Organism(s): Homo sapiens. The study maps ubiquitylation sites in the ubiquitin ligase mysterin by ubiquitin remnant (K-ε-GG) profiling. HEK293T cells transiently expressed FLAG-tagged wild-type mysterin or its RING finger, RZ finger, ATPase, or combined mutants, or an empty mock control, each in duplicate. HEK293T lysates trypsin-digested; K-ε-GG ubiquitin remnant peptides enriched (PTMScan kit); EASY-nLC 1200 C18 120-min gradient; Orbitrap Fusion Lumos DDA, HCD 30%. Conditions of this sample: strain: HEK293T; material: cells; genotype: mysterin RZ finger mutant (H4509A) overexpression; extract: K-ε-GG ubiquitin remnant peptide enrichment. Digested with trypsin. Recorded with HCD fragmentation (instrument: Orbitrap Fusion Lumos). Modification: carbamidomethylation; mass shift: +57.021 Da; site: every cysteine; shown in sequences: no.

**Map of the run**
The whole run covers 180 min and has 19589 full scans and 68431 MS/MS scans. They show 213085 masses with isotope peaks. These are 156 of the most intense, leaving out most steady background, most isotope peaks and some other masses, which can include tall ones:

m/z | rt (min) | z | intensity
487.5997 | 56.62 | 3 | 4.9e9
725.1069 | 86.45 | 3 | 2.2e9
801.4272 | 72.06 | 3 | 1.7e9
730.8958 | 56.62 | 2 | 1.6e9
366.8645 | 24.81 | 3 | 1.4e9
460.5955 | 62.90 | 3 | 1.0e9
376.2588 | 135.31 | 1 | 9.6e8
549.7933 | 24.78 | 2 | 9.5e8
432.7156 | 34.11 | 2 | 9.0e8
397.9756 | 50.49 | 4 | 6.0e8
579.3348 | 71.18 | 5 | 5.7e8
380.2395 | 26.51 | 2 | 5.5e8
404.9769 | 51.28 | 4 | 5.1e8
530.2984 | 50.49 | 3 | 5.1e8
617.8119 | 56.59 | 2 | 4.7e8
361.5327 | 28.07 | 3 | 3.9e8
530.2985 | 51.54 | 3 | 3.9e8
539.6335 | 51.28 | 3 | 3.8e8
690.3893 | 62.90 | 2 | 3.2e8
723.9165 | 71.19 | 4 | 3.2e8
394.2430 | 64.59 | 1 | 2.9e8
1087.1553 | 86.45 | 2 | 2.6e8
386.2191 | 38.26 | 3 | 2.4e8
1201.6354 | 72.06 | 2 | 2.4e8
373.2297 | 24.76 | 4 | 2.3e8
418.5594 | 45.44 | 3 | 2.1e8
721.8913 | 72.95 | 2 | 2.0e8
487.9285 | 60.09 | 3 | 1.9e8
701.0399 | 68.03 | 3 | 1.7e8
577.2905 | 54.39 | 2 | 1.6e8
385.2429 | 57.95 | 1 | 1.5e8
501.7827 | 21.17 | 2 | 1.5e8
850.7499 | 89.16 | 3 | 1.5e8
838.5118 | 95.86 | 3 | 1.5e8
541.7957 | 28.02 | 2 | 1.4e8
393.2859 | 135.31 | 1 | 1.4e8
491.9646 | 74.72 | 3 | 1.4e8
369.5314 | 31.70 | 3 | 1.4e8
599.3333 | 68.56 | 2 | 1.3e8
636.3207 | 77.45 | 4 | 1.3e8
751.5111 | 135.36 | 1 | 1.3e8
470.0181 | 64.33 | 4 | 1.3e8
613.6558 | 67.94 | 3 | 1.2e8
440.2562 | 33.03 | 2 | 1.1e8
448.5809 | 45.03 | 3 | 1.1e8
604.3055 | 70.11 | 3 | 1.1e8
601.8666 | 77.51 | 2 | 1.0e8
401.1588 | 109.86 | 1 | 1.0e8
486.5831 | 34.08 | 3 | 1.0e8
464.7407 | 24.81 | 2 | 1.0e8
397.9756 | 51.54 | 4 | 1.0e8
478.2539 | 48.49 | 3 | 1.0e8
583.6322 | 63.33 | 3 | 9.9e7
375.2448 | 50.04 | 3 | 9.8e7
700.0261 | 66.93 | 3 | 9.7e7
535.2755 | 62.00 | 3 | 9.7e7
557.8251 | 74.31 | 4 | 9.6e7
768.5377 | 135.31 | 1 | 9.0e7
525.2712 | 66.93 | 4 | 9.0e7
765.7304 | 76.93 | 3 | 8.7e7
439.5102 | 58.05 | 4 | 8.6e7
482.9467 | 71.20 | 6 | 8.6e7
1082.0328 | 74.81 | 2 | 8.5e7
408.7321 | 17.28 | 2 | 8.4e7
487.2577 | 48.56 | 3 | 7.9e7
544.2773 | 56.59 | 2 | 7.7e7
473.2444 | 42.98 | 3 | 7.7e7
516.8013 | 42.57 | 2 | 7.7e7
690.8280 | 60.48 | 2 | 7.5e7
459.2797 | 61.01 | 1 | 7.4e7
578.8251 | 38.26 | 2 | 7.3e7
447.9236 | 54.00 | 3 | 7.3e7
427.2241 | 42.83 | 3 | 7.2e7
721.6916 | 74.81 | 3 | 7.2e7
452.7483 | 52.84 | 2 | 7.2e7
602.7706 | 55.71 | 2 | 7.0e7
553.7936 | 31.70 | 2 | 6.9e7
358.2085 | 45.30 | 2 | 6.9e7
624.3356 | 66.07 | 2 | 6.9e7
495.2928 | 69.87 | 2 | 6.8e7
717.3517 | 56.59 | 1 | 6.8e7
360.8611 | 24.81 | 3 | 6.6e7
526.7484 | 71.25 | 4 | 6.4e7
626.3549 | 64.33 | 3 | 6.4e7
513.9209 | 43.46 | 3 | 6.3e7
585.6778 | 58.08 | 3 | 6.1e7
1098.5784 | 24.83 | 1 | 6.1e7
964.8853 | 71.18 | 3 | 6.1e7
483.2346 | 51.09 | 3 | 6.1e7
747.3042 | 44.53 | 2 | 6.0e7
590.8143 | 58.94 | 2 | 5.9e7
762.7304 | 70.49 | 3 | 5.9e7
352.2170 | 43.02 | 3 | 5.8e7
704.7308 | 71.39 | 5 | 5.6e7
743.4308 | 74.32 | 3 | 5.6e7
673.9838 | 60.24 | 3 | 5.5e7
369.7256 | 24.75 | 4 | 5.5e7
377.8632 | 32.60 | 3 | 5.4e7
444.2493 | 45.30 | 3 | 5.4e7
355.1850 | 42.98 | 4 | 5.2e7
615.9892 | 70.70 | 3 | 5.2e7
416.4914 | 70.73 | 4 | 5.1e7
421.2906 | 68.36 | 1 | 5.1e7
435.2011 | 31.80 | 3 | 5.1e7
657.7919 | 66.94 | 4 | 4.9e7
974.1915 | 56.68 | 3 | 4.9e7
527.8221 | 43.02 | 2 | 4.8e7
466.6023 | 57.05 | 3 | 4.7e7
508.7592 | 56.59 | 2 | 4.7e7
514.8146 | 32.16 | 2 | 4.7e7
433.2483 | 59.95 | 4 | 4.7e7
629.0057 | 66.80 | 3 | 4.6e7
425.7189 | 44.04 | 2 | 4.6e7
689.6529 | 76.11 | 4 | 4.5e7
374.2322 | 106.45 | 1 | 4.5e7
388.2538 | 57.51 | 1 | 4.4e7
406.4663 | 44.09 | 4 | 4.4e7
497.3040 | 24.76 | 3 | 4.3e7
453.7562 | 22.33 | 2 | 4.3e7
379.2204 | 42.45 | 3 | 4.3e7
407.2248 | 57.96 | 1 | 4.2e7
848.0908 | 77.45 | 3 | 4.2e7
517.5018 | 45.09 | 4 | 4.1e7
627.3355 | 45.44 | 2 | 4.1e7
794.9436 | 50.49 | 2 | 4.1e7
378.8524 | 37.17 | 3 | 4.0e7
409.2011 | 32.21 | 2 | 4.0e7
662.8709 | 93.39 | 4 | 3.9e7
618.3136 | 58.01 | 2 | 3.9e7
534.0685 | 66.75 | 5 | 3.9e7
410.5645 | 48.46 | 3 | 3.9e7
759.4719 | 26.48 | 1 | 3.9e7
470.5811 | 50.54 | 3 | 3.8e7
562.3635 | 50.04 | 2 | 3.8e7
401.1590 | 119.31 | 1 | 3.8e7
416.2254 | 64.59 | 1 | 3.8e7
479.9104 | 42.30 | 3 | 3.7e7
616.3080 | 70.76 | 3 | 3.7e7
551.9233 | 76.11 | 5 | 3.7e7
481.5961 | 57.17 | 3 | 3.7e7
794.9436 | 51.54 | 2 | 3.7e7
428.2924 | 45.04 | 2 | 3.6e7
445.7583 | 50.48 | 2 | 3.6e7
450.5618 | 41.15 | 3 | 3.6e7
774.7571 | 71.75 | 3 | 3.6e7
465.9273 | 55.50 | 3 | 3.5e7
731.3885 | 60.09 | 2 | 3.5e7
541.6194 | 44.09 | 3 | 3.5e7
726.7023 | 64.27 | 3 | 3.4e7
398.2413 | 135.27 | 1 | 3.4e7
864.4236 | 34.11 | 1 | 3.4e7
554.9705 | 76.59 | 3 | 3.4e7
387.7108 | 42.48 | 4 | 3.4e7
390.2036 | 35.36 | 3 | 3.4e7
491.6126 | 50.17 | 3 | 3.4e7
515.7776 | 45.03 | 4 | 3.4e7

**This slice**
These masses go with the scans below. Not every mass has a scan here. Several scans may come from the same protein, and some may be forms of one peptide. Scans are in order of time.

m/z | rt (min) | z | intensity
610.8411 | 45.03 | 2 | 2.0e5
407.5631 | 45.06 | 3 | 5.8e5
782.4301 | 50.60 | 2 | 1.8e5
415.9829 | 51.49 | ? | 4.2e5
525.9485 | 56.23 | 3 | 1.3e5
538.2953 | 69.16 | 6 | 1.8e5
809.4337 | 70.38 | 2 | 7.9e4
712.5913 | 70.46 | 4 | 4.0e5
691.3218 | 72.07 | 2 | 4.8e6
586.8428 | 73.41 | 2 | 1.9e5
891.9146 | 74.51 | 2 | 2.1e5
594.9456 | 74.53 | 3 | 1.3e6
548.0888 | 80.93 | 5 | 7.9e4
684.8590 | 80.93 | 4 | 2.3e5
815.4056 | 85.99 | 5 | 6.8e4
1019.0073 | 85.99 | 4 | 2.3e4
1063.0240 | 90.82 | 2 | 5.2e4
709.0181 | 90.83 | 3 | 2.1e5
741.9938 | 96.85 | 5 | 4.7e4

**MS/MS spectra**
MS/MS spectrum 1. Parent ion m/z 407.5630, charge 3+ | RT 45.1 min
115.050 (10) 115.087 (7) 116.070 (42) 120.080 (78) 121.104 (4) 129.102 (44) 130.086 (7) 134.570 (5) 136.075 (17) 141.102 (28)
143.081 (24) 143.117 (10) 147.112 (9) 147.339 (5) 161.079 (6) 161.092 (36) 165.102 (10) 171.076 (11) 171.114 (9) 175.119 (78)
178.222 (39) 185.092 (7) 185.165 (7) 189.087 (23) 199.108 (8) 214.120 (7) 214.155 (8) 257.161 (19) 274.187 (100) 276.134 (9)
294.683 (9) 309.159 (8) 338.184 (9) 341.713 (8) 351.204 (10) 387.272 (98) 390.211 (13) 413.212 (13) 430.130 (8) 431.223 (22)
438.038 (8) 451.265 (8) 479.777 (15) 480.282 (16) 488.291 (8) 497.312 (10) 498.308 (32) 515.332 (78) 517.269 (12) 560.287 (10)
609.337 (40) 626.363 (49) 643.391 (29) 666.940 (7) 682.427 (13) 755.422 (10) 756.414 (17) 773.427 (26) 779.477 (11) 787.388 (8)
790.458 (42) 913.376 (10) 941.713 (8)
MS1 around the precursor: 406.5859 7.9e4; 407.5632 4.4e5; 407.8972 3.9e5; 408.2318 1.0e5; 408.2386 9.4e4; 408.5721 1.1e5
Fragment matches:
y2	274.187
y3	387.272
F immonium	120.080
y4	515.332
y1	175.119
y5-NH3	626.363
y6	790.458
a2	161.092
y4-NH3	498.308
y5	643.391
y6-NH3	773.427
b2	189.087
b3	431.223
y2-NH3	257.161
int. K(+114.04)F	390.211
b3-H2O	413.212
b2-H2O	171.076
b4-H2O	560.287
int. FQ	276.134
Proposed peptides:
- STK(+114.04)FQQIVR | 99%

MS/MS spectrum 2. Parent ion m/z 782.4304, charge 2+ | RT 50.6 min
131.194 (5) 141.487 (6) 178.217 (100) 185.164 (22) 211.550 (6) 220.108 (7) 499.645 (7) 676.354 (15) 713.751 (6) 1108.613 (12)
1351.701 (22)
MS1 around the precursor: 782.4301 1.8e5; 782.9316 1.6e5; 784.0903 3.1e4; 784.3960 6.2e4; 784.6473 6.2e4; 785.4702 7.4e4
Fragment matches:
y9	1351.701
a2	185.164
y9^2+	676.354
y7	1108.613
Proposed peptides:
- VINEEYKIWK(+114.04)K | 30%
- VINEEYK(+114.04)IWKK | 20%
- VINEEYKIWKK(+114.04) | 5%
- another sequence or form | 45%
The fragments leave the site open.

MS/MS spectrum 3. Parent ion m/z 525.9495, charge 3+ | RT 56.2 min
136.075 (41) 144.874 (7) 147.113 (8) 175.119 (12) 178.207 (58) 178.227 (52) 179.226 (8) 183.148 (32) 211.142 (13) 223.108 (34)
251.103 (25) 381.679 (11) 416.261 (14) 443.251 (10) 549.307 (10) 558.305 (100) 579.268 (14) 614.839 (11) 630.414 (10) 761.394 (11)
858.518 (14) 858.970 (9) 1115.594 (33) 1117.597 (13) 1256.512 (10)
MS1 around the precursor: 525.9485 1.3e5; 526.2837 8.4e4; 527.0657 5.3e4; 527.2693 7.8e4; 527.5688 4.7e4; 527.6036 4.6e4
Fragment matches:
y8^2+	558.305
Y immonium	136.075
a2	223.108
y8	1115.594
int. PL-CO	183.148
b2	251.103
y3	416.261
y6	858.518
int. PL	211.142
y1	175.119
y9^2+	614.839
y8-H2O^2+	549.307
Proposed peptides:
- YSPLPCSK(+114.04)IIQR | 99%

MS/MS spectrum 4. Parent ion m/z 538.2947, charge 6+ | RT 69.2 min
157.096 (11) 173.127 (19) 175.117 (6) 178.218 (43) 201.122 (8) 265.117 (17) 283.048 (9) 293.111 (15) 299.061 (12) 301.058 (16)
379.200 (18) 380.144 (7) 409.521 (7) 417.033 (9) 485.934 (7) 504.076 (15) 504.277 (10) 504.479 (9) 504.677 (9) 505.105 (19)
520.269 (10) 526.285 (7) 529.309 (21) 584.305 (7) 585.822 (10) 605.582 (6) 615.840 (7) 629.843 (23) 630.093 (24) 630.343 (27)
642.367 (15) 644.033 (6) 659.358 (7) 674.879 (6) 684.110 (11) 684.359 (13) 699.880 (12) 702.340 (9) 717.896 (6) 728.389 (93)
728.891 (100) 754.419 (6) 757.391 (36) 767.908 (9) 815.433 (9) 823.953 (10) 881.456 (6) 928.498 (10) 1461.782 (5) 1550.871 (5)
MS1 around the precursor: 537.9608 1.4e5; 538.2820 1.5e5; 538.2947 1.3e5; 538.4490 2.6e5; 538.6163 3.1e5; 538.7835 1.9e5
Fragment matches: none
Proposed peptides: none found

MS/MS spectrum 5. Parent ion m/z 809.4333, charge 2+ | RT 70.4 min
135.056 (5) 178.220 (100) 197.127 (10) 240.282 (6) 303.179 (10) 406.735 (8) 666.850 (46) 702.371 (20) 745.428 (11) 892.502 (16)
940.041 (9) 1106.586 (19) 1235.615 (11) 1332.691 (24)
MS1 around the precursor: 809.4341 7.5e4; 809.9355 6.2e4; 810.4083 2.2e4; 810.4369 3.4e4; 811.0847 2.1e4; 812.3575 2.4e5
Fragment matches:
y10^2+	666.850
y10	1332.691
y11^2+	702.371
y8	1106.586
y6	892.502
y9	1235.615
y5	745.428
y2	303.179
b2-H2O	197.127
Proposed peptides:
- LTAPEDVFSK(+114.04)LQR | 99%

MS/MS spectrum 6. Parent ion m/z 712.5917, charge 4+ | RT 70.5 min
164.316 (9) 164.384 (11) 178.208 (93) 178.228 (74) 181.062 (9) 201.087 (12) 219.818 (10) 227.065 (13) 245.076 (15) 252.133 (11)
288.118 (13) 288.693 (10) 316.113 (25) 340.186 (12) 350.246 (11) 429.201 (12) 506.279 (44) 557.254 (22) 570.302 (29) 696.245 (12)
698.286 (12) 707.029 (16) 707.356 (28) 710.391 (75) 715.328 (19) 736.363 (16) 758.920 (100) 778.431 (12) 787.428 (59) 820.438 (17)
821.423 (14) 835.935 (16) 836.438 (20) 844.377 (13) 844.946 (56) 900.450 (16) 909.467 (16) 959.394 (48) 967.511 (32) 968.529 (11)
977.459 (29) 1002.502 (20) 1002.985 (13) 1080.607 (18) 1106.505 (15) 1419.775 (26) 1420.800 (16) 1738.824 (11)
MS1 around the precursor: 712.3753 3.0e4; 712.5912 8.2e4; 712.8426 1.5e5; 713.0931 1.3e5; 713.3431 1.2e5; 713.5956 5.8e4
Fragment matches:
y14^2+	758.920
y13^2+	710.391
y15^2+	787.428
y16^2+	844.946
b9	959.394
y14^3+	506.279
y9	967.511
y6	570.302
y7	707.356
y13	1419.775
int. GEE	316.113
b5	557.254
y16-NH3^2+	836.438
y19^2+	1002.502
b7	715.328
y10	1080.607
y8	820.438
y17^2+	909.467
y17-H2O^2+	900.450
y16-H2O^2+	835.935
int. ED	245.076
int. SAE	288.118
b8	844.377
int. ED-H2O	227.065
int. AE	201.087
int. PEL	340.186
y15-H2O^2+	778.431
b4	429.201
int. GPP	252.133
Proposed peptides:
- IGEEQSAEDAEDGPPELLFIHGGHTAK | 99%

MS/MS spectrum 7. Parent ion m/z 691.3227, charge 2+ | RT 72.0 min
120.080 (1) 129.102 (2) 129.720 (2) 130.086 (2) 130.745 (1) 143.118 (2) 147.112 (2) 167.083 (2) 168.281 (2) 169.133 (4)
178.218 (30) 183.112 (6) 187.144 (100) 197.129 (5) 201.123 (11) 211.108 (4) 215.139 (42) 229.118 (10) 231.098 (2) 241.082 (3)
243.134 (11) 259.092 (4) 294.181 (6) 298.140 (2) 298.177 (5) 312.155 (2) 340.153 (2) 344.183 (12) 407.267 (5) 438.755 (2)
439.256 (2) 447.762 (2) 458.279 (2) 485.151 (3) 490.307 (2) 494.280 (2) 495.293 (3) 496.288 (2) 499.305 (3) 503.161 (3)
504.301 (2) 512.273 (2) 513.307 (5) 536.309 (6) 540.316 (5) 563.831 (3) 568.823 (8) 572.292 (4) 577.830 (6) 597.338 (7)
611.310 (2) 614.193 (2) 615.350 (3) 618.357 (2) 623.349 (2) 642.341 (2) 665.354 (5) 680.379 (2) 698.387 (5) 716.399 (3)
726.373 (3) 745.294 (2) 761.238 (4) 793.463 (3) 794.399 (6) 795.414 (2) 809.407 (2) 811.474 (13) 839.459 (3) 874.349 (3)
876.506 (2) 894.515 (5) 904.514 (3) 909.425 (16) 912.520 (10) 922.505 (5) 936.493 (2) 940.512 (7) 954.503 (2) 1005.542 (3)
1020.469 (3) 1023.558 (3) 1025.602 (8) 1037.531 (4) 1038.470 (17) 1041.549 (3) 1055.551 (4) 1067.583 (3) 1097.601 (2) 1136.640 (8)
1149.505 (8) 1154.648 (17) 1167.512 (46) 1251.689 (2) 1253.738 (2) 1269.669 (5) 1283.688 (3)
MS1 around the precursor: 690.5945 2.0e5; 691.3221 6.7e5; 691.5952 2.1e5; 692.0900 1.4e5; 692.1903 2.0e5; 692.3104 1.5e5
Fragment matches:
a2	187.144
y9	1167.512
b2	215.139
y8	1038.470
y7	909.425
b3	344.183
int. LE	243.134
y9-H2O	1149.505
y6	794.399
y4	536.309
y2	294.181
y5	665.354
y3	407.267
b2-H2O	197.129
int. EE	259.092
y8-H2O	1020.469
int. EEDE	503.161
int. EE-H2O	241.082
y1	147.112
y1-H2O	129.102
int. EE-CO	231.098
y1-NH3	130.086
F immonium	120.080
Proposed peptides:
- TLEEDEEELFK | 99%

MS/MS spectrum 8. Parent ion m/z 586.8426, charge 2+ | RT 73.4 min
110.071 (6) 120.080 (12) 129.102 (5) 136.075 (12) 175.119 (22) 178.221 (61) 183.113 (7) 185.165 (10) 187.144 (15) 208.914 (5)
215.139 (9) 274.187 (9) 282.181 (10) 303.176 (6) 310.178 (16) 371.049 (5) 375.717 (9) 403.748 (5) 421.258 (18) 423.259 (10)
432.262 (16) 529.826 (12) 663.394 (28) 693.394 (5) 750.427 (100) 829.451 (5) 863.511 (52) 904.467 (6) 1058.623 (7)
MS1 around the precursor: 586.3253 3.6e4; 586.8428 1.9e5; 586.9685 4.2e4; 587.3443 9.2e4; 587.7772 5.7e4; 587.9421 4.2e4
Fragment matches:
y5	750.427
y6	863.511
y4	663.394
y1	175.119
y3	421.258
b3	310.178
y6^2+	432.262
F immonium	120.080
b4	423.259
a3	282.181
y2	274.187
y5^2+	375.717
a2	183.113
Proposed peptides:
- (-17.03)-QVVLSK(+114.04)FVR | 99%

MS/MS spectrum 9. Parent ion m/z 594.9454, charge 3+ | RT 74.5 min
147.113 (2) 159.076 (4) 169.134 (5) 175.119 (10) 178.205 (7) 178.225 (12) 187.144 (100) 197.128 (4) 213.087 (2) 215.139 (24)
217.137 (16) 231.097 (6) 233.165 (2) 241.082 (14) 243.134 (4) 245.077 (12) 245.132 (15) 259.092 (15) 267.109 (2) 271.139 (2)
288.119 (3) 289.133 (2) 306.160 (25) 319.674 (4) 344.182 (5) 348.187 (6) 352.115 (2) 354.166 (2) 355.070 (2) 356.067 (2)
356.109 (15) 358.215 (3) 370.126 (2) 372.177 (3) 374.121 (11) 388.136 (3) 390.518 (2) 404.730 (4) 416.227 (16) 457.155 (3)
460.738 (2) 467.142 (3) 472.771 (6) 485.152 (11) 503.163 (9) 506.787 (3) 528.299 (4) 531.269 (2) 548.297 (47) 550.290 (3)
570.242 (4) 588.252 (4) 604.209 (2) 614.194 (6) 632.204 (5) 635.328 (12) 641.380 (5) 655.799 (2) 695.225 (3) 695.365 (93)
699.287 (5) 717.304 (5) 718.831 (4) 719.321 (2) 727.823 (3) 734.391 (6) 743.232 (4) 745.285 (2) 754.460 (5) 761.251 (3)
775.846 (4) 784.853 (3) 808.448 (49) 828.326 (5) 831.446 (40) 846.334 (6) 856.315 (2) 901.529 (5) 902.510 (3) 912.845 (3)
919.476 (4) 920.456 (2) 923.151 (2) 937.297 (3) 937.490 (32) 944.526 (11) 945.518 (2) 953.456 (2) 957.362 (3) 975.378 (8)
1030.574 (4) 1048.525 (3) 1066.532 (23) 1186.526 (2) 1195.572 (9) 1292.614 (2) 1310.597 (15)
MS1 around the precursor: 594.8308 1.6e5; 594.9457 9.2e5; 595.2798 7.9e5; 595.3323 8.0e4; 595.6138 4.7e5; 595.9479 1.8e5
Compared with scan 7, this peptide measures about 401.18 Da heavier. The peaks in common include scan 7's b2 and b3. Shifted by that mass: scan 7's y1 to 548.297 (y3 here), y2 to 695.365 (y4 here), y3 to 808.448 (y5 here), y4 to 937.490 (y6 here), y5 to 1066.532 (y7 here).
Fragment matches:
a2	187.144
y4	695.365
y5	808.448
y3	548.297
y6	937.490
y2	306.160
b2	215.139
y7	1066.532
y9	1310.597
int. EED-H2O	356.109
int. EE	259.092
int. EE-H2O	241.082
int. ED	245.077
int. EED	374.121
y1	175.119
y8	1195.572
int. EEDE	503.163
b8	975.378
int. EE-CO	231.097
b7	846.334
y4^2+	348.187
b3	344.182
b7-H2O	828.326
b6-H2O	699.287
b5-H2O	570.242
y6-H2O	919.476
b2-H2O	197.128
y11-H2O^2+	775.846
y5^2+	404.730
b5	588.252
int. LE	243.134
y7-H2O	1048.525
y11^2+	784.853
int. LEE	372.177
b8-H2O	957.362
int. EEE	388.136
y3-NH3	531.269
int. EEE-H2O	370.126
int. LEE-H2O	354.166
y6-NH3^2+	460.738
y6-NH3	920.456
y9^2+	655.799
y2-NH3	289.133
Proposed peptides:
- TLEEDEEELFK(+114.04)MR | 99%

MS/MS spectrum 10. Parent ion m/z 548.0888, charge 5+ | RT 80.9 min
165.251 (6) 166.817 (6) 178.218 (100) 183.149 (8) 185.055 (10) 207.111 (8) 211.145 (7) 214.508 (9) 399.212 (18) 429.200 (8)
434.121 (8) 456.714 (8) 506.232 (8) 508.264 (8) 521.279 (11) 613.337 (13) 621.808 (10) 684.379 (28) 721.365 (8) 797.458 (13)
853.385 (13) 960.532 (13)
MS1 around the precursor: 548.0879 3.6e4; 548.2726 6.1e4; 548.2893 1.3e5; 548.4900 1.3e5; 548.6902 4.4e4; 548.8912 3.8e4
Fragment matches:
y6	684.379
y3	399.212
y8	960.532
y5	613.337
y7	797.458
b7	853.385
Proposed peptides:
- DDMIHQLPLLTEK(+114.04)QYIATIHSR | 90%

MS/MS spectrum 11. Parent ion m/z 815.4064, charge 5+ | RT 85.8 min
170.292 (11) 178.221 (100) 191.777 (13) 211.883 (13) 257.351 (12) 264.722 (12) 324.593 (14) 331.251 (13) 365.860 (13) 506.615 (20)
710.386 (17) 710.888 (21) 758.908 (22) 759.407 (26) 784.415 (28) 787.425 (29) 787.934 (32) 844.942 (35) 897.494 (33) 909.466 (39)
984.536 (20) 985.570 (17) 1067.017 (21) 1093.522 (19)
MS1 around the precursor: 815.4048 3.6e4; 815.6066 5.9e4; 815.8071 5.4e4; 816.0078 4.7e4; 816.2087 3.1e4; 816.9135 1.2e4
Relative to scan 6, the neutral mass is about 1225.66 Da heavier. The peaks in common include scan 6's y13^2+, y14^2+, y15^2+, y16^2+ and y17^2+.
Fragment matches:
y17^2+	909.466
y16^2+	844.942
b7	897.494
y15^2+ iso1	787.934
y15^2+	787.425
b6	784.415
y14^2+ iso1	759.407
y14^2+	758.908
y13^2+ iso1	710.888
y20^2+	1067.017
b8	984.536
y21-H2O^2+	1093.522
y13^2+	710.386
Proposed peptides:
- RLNVWDLSK(+114.04)IGEEQSAEDAEDGPPELLFIHGGHTAK | 90%

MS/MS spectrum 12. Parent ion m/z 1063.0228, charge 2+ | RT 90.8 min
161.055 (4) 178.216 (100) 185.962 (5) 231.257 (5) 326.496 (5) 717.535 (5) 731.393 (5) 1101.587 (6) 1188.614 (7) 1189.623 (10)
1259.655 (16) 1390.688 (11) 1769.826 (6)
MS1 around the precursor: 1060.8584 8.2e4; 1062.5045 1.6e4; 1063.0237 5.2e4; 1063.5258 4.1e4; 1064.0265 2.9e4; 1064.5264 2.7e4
Fragment matches:
y10	1259.655
y11	1390.688
y9 iso1	1189.623
y9	1188.614
y8	1101.587
y6	731.393
Proposed peptides:
- DYLETLMASQK(+114.04)AADWIR | 90%

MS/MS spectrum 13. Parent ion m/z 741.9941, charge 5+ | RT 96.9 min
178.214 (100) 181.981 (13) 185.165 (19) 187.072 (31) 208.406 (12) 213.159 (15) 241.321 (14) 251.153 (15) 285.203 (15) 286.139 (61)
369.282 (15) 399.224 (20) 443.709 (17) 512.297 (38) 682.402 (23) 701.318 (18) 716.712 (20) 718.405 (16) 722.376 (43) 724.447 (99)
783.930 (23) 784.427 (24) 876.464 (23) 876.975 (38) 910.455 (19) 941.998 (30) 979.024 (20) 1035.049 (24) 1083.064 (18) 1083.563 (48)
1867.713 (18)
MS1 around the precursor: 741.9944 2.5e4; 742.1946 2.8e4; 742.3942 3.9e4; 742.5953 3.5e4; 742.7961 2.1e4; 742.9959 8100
Fragment matches:
b3	286.139
y19^3+	722.376
y4	512.297
b15^2+	876.975
b2	187.072
y16^2+	941.998
y13^2+ iso1	784.427
y15^2+	876.464
y6	682.402
y13^2+	783.930
b4	399.224
y19^2+	1083.064
Proposed peptides:
- DAVLLVFANK(+114.04)QDLPNAMNAAEITDK(+114.04)LGLHSLR | 35%
- another sequence or form | 65%

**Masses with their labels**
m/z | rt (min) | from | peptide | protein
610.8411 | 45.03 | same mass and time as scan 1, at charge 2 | STK(+114.04)FQQIVR | DUS3L
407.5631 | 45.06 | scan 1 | STK(+114.04)FQQIVR | DUS3L
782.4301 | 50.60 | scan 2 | VINEEYKIWK(+114.04)K (only a guess) | RBBP7 (or a close relative), if the peptide is right
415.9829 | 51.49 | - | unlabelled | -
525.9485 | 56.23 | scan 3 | YSPLPCSK(+114.04)IIQR | PLAAT3
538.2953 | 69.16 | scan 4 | unlabelled | -
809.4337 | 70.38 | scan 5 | LTAPEDVFSK(+114.04)LQR | NUP205
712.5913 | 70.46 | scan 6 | IGEEQSAEDAEDGPPELLFIHGGHTAK | RBBP7
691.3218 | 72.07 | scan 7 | TLEEDEEELFK | RANBP1
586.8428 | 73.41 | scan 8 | (-17.03)-QVVLSK(+114.04)FVR | NUP205
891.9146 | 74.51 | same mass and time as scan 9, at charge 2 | TLEEDEEELFK(+114.04)MR | RANBP1
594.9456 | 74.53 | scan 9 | TLEEDEEELFK(+114.04)MR | RANBP1
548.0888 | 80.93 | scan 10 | DDMIHQLPLLTEK(+114.04)QYIATIHSR | NUP205
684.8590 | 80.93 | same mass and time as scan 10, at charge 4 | DDMIHQLPLLTEK(+114.04)QYIATIHSR | NUP205
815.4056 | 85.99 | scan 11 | RLNVWDLSK(+114.04)IGEEQSAEDAEDGPPELLFIHGGHTAK | RBBP7
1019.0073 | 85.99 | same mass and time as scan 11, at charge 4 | RLNVWDLSK(+114.04)IGEEQSAEDAEDGPPELLFIHGGHTAK | RBBP7
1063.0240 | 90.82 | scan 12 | DYLETLMASQK(+114.04)AADWIR | DUS3L
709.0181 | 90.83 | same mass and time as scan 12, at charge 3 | DYLETLMASQK(+114.04)AADWIR | DUS3L
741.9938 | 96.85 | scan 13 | DAVLLVFANK(+114.04)QDLPNAMNAAEITDK(+114.04)LGLHSLR (only a guess) | ARF1 (or a close relative), if the peptide is right

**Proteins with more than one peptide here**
- Scans 1 and 12: 2 peptides of tRNA-dihydrouridine(47) synthase [NAD(P)(+)]-like (DUS3L, Q96G46). These scans cover residues 414-422 and 609-625 of its 650 residues.
- Scans 5, 8 and 10: 3 peptides of Nuclear pore complex protein Nup205 (NUP205, Q92621). These scans cover residues 292-313, 491-499 and 1452-1464 of its 2012 residues.
- Scans 6 and 11: 2 peptides of Histone-binding protein RBBP7 (RBBP7, Q16576). These scans cover residues 340-375 of its 425 residues. Scan 2 may belong here too.
- Scans 7 and 9: 2 peptides of Ran-specific GTPase-activating protein (RANBP1, P43487). These scans cover residues 40-52 of its 201 residues.